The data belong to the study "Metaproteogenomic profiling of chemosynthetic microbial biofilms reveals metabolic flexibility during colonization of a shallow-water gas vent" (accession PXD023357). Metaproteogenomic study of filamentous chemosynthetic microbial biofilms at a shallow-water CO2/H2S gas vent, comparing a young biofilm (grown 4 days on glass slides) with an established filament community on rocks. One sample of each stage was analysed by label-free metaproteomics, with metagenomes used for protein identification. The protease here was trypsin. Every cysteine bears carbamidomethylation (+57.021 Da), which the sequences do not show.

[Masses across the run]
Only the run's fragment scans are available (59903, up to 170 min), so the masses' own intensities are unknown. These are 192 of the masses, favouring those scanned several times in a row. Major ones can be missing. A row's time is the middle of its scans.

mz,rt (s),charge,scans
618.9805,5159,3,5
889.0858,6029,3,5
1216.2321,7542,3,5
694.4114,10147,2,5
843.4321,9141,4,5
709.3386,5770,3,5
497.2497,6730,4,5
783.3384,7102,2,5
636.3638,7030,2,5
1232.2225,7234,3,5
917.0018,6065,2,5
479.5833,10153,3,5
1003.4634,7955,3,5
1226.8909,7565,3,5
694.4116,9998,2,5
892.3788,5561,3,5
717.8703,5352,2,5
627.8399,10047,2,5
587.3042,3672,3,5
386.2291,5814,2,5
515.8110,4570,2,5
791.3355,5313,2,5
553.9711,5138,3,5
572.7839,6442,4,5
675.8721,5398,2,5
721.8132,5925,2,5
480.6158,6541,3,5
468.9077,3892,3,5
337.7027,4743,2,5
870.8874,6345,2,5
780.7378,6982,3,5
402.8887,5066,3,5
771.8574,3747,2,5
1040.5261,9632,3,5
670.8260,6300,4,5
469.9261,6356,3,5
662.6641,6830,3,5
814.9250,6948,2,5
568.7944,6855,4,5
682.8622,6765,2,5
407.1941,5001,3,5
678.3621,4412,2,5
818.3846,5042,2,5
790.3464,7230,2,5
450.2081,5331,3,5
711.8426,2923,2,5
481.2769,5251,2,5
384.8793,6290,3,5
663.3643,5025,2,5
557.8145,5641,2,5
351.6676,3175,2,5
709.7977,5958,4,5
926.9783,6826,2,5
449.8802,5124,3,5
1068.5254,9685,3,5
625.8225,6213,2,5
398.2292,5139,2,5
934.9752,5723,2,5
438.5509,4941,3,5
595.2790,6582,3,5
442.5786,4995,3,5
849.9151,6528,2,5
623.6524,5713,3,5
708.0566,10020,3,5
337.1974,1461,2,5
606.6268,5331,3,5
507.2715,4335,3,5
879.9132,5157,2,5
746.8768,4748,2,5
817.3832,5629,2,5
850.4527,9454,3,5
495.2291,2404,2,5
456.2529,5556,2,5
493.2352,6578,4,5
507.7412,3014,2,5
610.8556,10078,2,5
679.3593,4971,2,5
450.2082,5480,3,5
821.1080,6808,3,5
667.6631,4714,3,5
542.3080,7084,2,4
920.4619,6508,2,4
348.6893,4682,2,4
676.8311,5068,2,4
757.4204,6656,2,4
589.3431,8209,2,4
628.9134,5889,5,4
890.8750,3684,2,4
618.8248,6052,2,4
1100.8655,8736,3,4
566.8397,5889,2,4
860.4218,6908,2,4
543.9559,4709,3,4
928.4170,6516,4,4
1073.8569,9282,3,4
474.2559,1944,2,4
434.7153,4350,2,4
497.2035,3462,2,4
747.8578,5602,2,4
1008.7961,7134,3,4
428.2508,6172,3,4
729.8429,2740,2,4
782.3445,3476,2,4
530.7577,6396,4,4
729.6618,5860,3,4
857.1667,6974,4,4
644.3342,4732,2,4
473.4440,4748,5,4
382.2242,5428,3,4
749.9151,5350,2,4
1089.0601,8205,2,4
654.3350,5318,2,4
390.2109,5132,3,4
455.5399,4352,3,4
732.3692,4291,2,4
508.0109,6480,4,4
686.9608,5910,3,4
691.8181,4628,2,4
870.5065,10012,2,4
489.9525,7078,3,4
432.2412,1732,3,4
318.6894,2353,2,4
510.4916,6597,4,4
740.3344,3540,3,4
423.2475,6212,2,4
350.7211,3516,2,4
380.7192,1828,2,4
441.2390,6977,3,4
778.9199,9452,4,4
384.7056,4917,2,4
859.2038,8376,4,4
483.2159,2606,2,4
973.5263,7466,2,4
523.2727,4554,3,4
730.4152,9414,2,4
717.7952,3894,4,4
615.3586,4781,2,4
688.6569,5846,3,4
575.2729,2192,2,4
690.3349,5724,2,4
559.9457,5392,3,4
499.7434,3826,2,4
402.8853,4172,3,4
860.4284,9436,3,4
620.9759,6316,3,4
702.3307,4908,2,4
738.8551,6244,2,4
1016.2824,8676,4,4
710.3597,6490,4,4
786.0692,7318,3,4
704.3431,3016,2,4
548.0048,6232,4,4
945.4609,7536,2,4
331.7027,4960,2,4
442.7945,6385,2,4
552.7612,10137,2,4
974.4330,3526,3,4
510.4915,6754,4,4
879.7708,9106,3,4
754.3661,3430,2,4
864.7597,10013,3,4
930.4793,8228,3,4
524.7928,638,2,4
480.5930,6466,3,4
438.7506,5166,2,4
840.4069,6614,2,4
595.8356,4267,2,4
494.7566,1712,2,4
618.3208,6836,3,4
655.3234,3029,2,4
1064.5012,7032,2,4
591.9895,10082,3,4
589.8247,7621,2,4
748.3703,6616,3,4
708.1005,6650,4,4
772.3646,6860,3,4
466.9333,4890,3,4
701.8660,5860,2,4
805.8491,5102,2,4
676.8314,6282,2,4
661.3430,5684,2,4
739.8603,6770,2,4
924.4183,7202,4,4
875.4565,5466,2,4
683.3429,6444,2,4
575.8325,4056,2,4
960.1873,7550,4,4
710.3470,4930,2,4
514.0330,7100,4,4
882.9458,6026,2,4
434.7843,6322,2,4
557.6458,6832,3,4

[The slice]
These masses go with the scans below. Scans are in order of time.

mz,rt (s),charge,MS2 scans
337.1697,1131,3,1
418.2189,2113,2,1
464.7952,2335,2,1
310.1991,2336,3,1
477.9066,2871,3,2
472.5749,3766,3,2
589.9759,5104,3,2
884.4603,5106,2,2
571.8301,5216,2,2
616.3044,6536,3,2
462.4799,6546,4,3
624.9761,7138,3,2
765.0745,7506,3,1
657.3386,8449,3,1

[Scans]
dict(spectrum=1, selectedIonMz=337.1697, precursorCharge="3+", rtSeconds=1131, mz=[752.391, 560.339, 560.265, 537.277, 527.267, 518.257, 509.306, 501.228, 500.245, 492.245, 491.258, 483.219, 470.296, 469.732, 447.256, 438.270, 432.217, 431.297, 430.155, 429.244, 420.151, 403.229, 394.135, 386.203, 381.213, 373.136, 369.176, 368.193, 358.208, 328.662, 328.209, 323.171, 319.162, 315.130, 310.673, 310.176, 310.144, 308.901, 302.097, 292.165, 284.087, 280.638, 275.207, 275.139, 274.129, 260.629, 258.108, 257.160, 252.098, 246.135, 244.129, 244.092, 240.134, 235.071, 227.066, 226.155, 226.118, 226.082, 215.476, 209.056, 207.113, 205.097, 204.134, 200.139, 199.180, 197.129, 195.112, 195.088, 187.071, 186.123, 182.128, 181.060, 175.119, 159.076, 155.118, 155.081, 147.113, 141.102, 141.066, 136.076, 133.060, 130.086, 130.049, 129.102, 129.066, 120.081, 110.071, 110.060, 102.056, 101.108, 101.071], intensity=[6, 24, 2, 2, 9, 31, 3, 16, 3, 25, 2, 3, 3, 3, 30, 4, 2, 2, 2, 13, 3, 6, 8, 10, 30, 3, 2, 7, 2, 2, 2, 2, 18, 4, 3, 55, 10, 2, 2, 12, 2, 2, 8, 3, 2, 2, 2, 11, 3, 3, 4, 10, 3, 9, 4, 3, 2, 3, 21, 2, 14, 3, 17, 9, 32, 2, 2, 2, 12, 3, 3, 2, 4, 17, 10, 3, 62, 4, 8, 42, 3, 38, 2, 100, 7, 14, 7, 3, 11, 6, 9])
Sequence: KAGEDQAYK
How sure: firm
Annotation: 129.102 is y1-18, 147.113 is y1, 310.176 is y2, 136.076 is Imm-Y, 130.086 is y1-17, 381.213 is y3, 492.245 is y4-17, 501.228 is b5, 120.081 is b3-18^2, 292.165 is y2-18, 257.160 is b3, 102.056 is Imm-E, 386.203 is b4, 101.071 is Imm-Q, 200.139 is b2, 368.193 is b4-18, 101.108 is a1, 315.130 is internal DQA, 240.134 is b3-17, 483.219 is b5-18, 373.136 is internal EDQ, 182.128 is b2-18, 369.176 is b4-17, 302.097 is internal GED, 358.208 is a4, 491.258 is y4-18, 430.155 is internal GEDQ, 258.108 is internal AGE, 284.087 is internal GED-18

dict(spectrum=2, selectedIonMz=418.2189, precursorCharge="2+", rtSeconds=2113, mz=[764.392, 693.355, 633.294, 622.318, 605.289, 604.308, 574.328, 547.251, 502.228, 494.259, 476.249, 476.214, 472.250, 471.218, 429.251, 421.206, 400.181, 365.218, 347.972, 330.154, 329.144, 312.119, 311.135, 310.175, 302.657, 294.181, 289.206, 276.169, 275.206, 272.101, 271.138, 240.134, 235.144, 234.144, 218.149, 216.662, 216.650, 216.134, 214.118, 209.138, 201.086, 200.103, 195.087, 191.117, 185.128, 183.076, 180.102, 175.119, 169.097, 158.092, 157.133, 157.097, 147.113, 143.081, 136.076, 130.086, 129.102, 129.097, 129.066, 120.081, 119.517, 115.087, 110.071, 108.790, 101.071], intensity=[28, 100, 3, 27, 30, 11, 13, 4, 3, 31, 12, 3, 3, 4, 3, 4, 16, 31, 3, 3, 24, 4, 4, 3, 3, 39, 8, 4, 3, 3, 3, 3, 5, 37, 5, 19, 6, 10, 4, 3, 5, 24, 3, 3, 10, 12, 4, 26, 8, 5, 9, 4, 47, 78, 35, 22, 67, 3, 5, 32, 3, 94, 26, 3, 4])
Sequence: AAAQEAFK
How sure: firm
Annotation: 693.355 is y6, 115.087 is a2, 143.081 is b2, 129.102 is y1-18, 147.113 is y1, 294.181 is y2, 120.081 is Imm-F, 365.218 is y3, 494.259 is y4, 605.289 is y5-17, 764.392 is y7, 622.318 is y5, 200.103 is internal AQ, 329.144 is internal AQE, 130.086 is y1-17, 400.181 is internal AAQE, 476.249 is y4-18, 183.076 is internal EA-18, 604.308 is y5-18, 201.086 is internal EA, 311.135 is internal AQE-18, 101.071 is Imm-Q, 276.169 is y2-18, 214.118 is b3, 471.218 is b5, 476.214 is internal QEAF, 271.138 is internal AAQ, 302.657 is y5-18^2

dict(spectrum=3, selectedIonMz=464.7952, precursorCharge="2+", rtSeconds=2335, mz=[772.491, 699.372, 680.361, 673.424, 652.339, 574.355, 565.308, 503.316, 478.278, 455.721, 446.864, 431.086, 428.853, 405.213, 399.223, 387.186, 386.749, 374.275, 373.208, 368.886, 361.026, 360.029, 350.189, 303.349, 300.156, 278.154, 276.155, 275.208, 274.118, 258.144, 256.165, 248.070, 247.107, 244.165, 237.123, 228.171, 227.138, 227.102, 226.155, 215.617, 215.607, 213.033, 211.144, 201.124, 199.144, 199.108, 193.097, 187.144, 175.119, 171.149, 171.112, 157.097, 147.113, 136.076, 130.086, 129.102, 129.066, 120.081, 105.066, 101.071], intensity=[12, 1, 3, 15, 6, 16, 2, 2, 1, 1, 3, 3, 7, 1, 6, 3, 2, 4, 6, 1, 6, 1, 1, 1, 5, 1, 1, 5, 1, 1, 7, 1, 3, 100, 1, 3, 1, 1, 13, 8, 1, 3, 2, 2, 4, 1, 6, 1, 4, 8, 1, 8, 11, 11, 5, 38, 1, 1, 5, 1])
Sequence: GVVVAEVKK
How sure: firm
Annotation: 129.102 is a2, 574.355 is y5, 673.424 is y6, 772.491 is y7, 147.113 is y1, 157.097 is b2, 256.165 is b3, 399.223 is internal VVAE, 275.208 is y2, 300.156 is internal VAE, 130.086 is y1-17, 374.275 is y3, 228.171 is a3, 386.749 is y7^2, 503.316 is y4

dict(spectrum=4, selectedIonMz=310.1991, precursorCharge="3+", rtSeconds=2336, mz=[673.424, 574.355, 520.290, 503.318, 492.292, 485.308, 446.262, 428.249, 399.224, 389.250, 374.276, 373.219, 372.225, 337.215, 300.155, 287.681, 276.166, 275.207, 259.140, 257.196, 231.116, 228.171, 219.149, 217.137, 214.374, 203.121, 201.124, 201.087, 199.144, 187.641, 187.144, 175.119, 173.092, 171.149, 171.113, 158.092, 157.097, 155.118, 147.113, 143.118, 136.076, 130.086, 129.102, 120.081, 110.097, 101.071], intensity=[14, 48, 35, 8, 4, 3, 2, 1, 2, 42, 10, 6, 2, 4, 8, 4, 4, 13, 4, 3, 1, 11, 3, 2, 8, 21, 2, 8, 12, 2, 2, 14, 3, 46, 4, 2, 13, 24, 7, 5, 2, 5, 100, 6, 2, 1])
Same neutral mass as scan 3, at another charge and at about the same time. Shared peaks include that scan's b2, y1, y2, y3, y4, y5 and y6.
Sequence: GVVVAEVKK
How sure: firm
Annotation: 129.102 is a2, 574.355 is y5, 171.149 is internal VV-28, 673.424 is y6, 157.097 is b2, 275.207 is y2, 199.144 is internal VV, 228.171 is a3, 374.276 is y3, 201.087 is internal AE, 503.318 is y4, 300.155 is internal VAE, 147.113 is y1, 143.118 is internal VA-28, 130.086 is y1-17, 171.113 is internal VA, 287.681 is y5^2, 337.215 is y6^2, 257.196 is y2-18, 485.308 is y4-18, 173.092 is internal AE-28, 399.224 is internal VVAE, 187.641 is y3^2, 428.249 is internal AEVK

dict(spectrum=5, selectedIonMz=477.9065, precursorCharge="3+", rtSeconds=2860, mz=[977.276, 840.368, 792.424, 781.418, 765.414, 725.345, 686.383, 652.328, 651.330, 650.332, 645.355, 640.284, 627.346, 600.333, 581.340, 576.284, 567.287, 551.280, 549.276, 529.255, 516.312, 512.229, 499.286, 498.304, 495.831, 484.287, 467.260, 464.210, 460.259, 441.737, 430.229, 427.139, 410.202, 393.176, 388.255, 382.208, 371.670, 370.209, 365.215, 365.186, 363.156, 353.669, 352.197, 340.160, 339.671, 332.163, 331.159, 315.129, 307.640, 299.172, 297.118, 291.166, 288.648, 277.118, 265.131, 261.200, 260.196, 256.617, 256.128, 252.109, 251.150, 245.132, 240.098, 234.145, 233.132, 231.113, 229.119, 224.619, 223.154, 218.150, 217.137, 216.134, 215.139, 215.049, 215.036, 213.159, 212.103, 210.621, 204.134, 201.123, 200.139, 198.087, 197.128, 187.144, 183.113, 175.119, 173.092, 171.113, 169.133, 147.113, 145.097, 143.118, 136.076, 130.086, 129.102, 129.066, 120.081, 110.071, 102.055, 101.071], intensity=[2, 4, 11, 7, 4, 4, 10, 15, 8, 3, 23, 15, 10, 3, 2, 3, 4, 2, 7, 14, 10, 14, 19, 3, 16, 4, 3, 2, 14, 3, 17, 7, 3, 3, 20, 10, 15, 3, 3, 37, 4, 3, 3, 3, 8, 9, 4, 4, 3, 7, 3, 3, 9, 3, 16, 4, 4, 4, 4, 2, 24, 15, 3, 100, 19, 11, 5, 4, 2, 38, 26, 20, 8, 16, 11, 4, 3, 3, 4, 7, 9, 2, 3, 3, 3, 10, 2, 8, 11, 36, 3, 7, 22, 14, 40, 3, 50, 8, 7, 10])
Sequence: LHNM[Oxidation]QFEQGIAK
How sure: firm
Annotation: 120.081 is Imm-F, 129.102 is y1-18, 218.150 is y2, 147.113 is y1, 251.150 is b2, 645.355 is y6, 388.255 is y4, 499.286 is y5-17, 640.284 is b5, 512.229 is b4, 130.086 is y1-17, 792.424 is y7, 516.312 is y5, 627.346 is y6-18, 101.071 is Imm-Q, 200.139 is y2-18, 110.071 is Imm-H, 201.123 is y2-17, 102.055 is Imm-E, 299.172 is internal QGI, 256.617 is b4^2, 315.129 is internal EQG, 297.118 is internal EQG-18, 576.284 is b5-64, 370.209 is internal QGIA, 223.154 is a2

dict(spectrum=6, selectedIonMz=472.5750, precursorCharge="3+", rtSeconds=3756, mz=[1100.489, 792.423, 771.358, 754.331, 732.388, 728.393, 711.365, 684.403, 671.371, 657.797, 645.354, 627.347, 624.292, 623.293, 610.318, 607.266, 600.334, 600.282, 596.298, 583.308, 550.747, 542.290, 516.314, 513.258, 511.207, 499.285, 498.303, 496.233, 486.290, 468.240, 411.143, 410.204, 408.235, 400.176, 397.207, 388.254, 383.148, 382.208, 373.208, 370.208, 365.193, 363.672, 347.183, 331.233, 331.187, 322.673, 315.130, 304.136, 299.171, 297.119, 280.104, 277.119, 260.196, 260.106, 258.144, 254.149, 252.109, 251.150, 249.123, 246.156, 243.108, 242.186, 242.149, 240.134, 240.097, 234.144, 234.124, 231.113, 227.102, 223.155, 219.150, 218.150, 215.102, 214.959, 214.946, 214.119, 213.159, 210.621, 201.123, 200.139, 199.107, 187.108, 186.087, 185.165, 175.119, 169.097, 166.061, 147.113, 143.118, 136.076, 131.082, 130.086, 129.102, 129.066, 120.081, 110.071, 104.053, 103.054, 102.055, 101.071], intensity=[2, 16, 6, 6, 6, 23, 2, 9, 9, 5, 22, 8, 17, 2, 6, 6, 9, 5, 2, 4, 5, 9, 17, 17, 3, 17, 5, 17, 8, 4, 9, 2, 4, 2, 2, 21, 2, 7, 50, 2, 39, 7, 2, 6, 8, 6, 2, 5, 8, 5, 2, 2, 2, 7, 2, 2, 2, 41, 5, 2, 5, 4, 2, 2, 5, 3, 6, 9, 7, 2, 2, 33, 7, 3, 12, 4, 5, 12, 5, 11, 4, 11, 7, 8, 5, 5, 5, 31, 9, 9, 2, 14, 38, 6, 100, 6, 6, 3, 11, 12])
Relative to scan 5, this peptide measures about 15.99 Da lighter. Shared peaks include that scan's b2, y1, y2, y4, y5, y6 and y7. Moved by the same mass: that scan's b4 to 496.233, b5 to 624.292.
Sequence: LHNMQFEQGIAK
How sure: firm
Annotation: 120.081 is Imm-F, 251.150 is b2, 365.193 is b3, 129.102 is y1-18, 218.150 is y2, 147.113 is y1, 645.354 is y6, 388.254 is y4, 624.292 is b5, 499.285 is y5-17, 516.314 is y5, 496.233 is b4, 792.423 is y7, 130.086 is y1-17, 101.071 is Imm-Q, 102.055 is Imm-E, 200.139 is y2-18, 299.171 is internal QGI, 627.347 is y6-18, 186.087 is internal QG, 260.106 is internal MQ, 754.331 is b6-17, 104.053 is Imm-M, 331.233 is y3, 110.071 is Imm-H, 771.358 is b6, 607.266 is b5-17, 249.123 is internal FE-28, 201.123 is y2-17, 297.119 is internal EQG-18, 304.136 is b5-17^2, 468.240 is a4, 511.207 is internal HNMQ, 219.150 is y2 isotope, 315.130 is internal EQG, 383.148 is internal HNM, 252.109 is internal HN, 596.298 is a5, 347.183 is b3-18, 223.155 is a2, 370.208 is internal QGIA, 277.119 is internal FE, 242.149 is internal GIA

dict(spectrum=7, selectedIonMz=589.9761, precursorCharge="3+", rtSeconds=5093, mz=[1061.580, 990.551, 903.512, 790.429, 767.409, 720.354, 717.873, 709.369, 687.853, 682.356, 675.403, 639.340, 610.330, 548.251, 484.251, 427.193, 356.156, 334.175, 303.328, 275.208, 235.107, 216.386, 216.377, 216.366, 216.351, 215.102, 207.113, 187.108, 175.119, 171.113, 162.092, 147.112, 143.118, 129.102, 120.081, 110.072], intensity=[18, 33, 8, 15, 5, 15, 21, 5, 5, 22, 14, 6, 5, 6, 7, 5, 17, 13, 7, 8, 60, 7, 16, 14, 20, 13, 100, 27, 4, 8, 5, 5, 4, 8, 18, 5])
Sequence: SFVASGGTASLDSAIEKK
How sure: firm
Annotation: 207.113 is a2, 235.107 is b2, 990.551 is y9, 682.356 is y14^2, 717.873 is y15^2, 1061.580 is y10, 120.081 is Imm-F, 790.429 is y7, 675.403 is y6, 334.175 is b3, 171.113 is internal VA, 903.512 is y8, 129.102 is y1-18, 275.208 is y2, 147.112 is y1, 767.409 is y16^2, 610.330 is y12^2, 143.118 is internal VA-28

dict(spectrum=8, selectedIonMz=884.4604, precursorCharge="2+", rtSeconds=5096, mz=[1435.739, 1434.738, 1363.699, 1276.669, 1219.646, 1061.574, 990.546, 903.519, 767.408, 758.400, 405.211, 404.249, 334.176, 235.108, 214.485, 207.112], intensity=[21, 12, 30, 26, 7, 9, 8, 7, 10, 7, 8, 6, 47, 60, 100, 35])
The same neutral mass as scan 7, in a different charge state and at about the same time. Shared peaks include scan 7's b2, b3, y8, y9, y10 and y16^2.
Sequence: SFVASGGTASLDSAIEKK
How sure: firm
Annotation: 235.108 is b2, 334.176 is b3, 207.112 is a2, 1363.699 is y14, 1276.669 is y13, 1435.739 is y15 isotope, 1434.738 is y15, 767.408 is y16^2, 1061.574 is y10, 405.211 is b4, 990.546 is y9, 903.519 is y8, 1219.646 is y12, 758.400 is y16-18^2, 404.249 is y3

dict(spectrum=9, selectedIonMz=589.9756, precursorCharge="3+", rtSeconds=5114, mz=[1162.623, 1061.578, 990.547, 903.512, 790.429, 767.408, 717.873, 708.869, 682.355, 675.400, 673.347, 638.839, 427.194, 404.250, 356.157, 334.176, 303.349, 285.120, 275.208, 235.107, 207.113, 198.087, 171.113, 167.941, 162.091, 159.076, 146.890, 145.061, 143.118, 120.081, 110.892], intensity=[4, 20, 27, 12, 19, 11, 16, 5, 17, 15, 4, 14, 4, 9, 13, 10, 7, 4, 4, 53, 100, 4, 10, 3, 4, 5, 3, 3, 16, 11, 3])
The same neutral mass as scan 8, in a different charge state and at about the same time. Recurring here: that scan's b2, b3, y3, y8, y9, y10 and y16^2.
Sequence: SFVASGGTASLDSAIEKK
How sure: firm
Annotation: 207.113 is a2, 235.107 is b2, 990.547 is y9, 1061.578 is y10, 790.429 is y7, 682.355 is y14^2, 143.118 is internal VA-28, 717.873 is y15^2, 675.400 is y6, 638.839 is y13^2, 903.512 is y8, 767.408 is y16^2, 120.081 is Imm-F, 334.176 is b3, 171.113 is internal VA, 404.250 is y3, 159.076 is internal AS, 708.869 is y15-18^2, 275.208 is y2, 673.347 is y14-18^2, 1162.623 is y11, 145.061 is internal SG

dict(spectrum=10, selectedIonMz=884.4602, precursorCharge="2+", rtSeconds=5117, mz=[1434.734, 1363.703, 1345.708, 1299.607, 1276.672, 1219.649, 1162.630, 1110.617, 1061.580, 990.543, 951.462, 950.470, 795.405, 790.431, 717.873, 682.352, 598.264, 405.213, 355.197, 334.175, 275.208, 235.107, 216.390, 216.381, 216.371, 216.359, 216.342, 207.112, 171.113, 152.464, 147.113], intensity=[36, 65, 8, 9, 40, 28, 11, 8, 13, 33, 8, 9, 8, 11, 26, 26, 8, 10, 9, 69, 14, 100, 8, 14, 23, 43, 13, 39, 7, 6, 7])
Same precursor as scan 8 and at about the same time. The peaks in common include that scan's b3, b4, y9, y10, y12, y13, y14 and y15.
Sequence: SFVASGGTASLDSAIEKK
How sure: firm
Annotation: 235.107 is b2, 334.175 is b3, 1363.703 is y14, 1276.672 is y13, 207.112 is a2, 1434.734 is y15, 990.543 is y9, 1219.649 is y12, 717.873 is y15^2, 682.352 is y14^2, 275.208 is y2, 1061.580 is y10, 790.431 is y7, 1162.630 is y11, 405.213 is b4, 147.113 is y1, 171.113 is internal VA

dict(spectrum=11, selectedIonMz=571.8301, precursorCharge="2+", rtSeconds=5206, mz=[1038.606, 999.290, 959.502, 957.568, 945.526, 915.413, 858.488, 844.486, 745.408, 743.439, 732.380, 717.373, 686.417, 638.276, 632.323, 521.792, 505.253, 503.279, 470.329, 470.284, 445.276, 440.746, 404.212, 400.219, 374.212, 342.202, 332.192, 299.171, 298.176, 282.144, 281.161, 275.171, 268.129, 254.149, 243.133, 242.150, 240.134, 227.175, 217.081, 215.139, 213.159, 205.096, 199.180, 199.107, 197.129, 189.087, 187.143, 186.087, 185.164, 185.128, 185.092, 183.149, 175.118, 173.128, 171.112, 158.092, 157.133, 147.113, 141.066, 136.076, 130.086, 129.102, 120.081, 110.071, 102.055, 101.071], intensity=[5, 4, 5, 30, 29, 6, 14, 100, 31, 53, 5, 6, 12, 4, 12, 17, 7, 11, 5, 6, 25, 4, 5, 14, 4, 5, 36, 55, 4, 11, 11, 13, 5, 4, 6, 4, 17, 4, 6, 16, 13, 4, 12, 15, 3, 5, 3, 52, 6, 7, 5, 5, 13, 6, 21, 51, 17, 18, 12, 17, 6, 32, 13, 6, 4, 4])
Sequence: NALTGLQIGGAK
How sure: firm
Annotation: 844.486 is y9, 299.171 is b3, 743.439 is y8, 186.087 is b2, 158.092 is a2, 332.192 is y4, 129.102 is y1-18, 957.568 is y10, 445.276 is y5, 171.112 is internal GL, 147.113 is y1, 157.133 is internal AL-28, 215.139 is internal LT, 400.219 is b4, 275.171 is y3, 686.417 is y7, 281.161 is b3-18, 282.144 is b3-17, 185.128 is internal AL, 130.086 is y1-17, 470.284 is y10-18^2, 242.150 is internal LQ, 101.071 is Imm-Q, 197.129 is internal LT-18, 187.143 is internal LT-28
Probably co-isolated: TPSILEVEGAK (2+, m/z 572.32): 199.107 is b2, 404.212 is y4, 503.279 is y5, 632.323 is y6, 745.408 is y7, 858.488 is y8, 945.526 is y9

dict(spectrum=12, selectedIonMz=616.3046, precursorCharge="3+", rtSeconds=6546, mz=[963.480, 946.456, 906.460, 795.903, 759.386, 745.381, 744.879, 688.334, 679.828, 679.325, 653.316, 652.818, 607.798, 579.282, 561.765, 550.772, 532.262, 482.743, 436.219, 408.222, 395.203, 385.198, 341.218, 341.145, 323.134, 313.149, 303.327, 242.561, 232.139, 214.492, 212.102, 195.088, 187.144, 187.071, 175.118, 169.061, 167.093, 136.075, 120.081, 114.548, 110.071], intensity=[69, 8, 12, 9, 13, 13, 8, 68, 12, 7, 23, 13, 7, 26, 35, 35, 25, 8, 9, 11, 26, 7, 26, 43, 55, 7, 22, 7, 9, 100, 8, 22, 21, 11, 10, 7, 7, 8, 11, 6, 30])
Sequence: EGATIAFGHGFNIHYGR
How sure: firm
Annotation: 963.480 is y8, 688.334 is y12^2, 341.145 is b4-18, 550.772 is y9^2, 110.071 is Imm-H, 395.203 is y3, 579.282 is y10^2, 532.262 is y4, 195.088 is internal GH, 759.386 is y6, 652.818 is y11^2, 745.381 is y13^2 isotope, 906.460 is y7, 679.828 is y12-17^2, 187.071 is b2, 120.081 is Imm-F, 175.118 is y1, 232.139 is y2, 136.075 is Imm-Y, 744.879 is y13^2, 946.456 is y8-17, 167.093 is internal GH-28, 169.061 is b2-18

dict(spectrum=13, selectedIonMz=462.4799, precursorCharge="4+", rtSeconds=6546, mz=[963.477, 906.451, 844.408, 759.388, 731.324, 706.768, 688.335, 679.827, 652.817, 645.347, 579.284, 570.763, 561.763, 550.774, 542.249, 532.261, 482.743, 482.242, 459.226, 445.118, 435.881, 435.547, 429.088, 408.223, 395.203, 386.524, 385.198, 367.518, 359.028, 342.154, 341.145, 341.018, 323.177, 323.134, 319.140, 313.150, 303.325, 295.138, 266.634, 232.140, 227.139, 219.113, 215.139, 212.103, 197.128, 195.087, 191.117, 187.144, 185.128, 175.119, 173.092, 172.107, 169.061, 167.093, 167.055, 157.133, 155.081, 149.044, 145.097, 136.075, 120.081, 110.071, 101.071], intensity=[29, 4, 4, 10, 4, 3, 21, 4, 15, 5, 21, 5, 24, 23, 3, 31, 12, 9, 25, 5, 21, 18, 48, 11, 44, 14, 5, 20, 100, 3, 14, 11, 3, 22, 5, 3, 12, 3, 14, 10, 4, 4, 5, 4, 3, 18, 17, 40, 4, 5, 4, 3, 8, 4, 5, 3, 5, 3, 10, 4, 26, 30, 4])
The same neutral mass as scan 12, in a different charge state and at about the same time. Shared peaks include scan 12's y4, y6, y7, y8, y9^2, y10^2, y11^2 and y12^2.
Sequence: EGATIAFGHGFNIHYGR
How sure: firm
Annotation: 395.203 is y3, 187.144 is internal TI-28, 532.261 is y4, 110.071 is Imm-H, 963.477 is y8, 120.081 is Imm-F, 459.226 is y12^3, 550.774 is y9^2, 688.335 is y12^2, 579.284 is y10^2, 435.881 is y11^3 isotope, 367.518 is y9^3, 435.547 is y11^3, 195.087 is internal GH, 191.117 is internal AF-28, 652.817 is y11^2, 386.524 is y10^3, 341.145 is b4-18, 266.634 is y4^2, 145.097 is internal AT-28, 759.388 is y6, 232.140 is y2, 482.242 is y8^2, 169.061 is b2-18, 570.763 is y10-17^2, 645.347 is y5, 215.139 is internal TI, 155.081 is internal AT-18, 175.119 is y1, 319.140 is internal GFN, 185.128 is internal IA, 219.113 is internal AF, 167.093 is internal GH-28, 679.827 is y12-17^2, 173.092 is internal AT, 136.075 is Imm-Y, 906.451 is y7, 157.133 is internal IA-28, 323.177 is y5^2, 197.128 is internal TI-18, 342.154 is internal FGH

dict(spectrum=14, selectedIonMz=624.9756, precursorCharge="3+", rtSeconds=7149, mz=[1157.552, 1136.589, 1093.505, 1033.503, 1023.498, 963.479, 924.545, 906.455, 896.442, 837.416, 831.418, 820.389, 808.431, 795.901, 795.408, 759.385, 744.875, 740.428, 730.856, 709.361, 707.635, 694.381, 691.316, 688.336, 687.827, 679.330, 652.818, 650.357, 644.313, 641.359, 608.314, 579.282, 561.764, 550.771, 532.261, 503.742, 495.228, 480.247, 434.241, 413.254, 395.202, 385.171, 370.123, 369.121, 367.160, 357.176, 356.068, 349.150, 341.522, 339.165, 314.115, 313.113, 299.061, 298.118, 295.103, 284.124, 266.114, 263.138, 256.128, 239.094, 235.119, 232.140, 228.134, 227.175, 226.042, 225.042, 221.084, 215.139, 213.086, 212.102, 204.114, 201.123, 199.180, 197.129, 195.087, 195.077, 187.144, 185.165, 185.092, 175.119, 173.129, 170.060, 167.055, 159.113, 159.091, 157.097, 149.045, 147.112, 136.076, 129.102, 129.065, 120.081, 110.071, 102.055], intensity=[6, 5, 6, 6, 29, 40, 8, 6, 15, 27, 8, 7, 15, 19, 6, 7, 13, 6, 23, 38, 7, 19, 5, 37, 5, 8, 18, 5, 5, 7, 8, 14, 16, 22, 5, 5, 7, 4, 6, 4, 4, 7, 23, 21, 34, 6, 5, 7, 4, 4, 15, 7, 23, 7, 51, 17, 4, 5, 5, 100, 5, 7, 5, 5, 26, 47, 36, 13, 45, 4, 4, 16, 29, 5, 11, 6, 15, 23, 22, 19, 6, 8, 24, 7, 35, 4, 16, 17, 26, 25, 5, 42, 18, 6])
Relative to scan 12, this peptide measures about 26.01 Da heavier. Shared peaks include scan 12's y6, y7, y8, y9^2, y10^2, y11^2, y12^2 and y13^2. Shifted by that mass: that scan's b2 to 213.086.
Sequence: [Delta:H(2)C(2)]-EGATIAFGHGFNIHYGR
How sure: good
Annotation: 213.086 is b2, 120.081 is Imm-F, 963.479 is y8, 688.336 is y12^2, 367.160 is b4-18, 136.076 is Imm-Y, 730.856 is b14-18^2, 185.092 is a2, 550.771 is y9^2, 175.119 is y1, 652.818 is y11^2, 110.071 is Imm-H, 284.124 is b3, 579.282 is y10^2, 744.875 is y13^2, 232.140 is y2, 385.171 is b4, 759.385 is y6, 906.455 is y7, 1157.552 is y10, 795.408 is y14^2, 102.055 is Imm-E, 195.077 is b2-18, 357.176 is a4, 532.261 is y4, 256.128 is a3, 266.114 is b3-18, 480.247 is b5-18, 395.202 is y3

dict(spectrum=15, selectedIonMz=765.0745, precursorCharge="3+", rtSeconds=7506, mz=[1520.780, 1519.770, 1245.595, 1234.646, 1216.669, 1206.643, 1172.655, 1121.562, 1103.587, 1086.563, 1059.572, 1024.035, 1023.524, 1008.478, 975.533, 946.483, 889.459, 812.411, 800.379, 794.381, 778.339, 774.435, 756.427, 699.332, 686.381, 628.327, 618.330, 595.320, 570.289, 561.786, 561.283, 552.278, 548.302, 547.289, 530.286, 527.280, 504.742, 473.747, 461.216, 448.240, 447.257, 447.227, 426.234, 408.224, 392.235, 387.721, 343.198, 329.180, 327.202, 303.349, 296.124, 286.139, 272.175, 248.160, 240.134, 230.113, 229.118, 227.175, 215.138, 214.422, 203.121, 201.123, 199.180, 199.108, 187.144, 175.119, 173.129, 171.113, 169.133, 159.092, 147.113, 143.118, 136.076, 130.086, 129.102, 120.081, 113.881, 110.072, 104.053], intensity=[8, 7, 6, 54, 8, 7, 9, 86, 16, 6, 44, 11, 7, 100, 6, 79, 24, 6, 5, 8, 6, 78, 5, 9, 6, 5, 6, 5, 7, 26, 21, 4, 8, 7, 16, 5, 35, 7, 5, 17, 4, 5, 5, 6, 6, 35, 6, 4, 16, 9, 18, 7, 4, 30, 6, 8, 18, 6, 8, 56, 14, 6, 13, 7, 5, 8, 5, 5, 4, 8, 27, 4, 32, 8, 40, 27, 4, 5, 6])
Sequence: YFRPTEVDLLLGDPTKAETK
How sure: firm
Annotation: 1008.478 is b8, 1121.562 is b9, 946.483 is y9, 774.435 is y7, 1234.646 is b10, 1059.572 is y10, 129.102 is y1-18, 504.742 is b8^2, 387.721 is y7^2, 136.076 is Imm-Y, 248.160 is y2, 120.081 is Imm-F, 147.113 is y1, 561.786 is b9^2 isotope, 889.459 is y8, 561.283 is b9^2, 229.118 is internal EV, 448.240 is y4, 530.286 is y10^2, 327.202 is internal PTK, 199.180 is internal LL-28, 1172.655 is y11, 130.086 is y1-17, 794.381 is b6, 1520.780 is b13 isotope, 1206.643 is a10, 473.747 is y9^2, 199.108 is internal PT, 1519.770 is b13, 286.139 is internal LGD, 1023.524 is b18^2, 227.175 is internal LL, 201.123 is internal EV-28, 527.280 is internal PTKAE, 171.113 is internal LG, 756.427 is y7-18, 628.327 is internal PTKAET, 447.227 is b7^2, 143.118 is internal LG-28, 329.180 is internal KAE, 552.278 is b9-18^2

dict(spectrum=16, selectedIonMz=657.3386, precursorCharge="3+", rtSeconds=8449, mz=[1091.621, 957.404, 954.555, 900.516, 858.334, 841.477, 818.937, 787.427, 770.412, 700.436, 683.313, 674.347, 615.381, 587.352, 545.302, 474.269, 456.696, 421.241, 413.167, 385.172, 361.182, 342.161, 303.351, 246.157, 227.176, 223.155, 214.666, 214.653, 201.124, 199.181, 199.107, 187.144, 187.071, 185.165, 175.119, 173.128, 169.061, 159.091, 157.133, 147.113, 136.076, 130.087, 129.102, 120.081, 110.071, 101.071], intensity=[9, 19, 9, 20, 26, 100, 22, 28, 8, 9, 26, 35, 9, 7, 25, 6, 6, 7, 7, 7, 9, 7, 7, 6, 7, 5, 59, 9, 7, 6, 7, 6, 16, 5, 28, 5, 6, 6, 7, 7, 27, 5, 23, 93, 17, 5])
Sequence: unknown

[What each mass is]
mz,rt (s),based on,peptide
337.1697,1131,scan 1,KAGEDQAYK
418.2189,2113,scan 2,AAAQEAFK
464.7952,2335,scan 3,GVVVAEVKK
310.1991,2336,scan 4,GVVVAEVKK
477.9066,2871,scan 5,LHNM[Oxidation]QFEQGIAK
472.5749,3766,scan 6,LHNMQFEQGIAK
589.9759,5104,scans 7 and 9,SFVASGGTASLDSAIEKK
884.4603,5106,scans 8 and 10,SFVASGGTASLDSAIEKK
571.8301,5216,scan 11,NALTGLQIGGAK
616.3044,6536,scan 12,EGATIAFGHGFNIHYGR
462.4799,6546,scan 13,EGATIAFGHGFNIHYGR
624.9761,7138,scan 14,[Delta:H(2)C(2)]-EGATIAFGHGFNIHYGR
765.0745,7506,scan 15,YFRPTEVDLLLGDPTKAETK
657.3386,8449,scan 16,unlabelled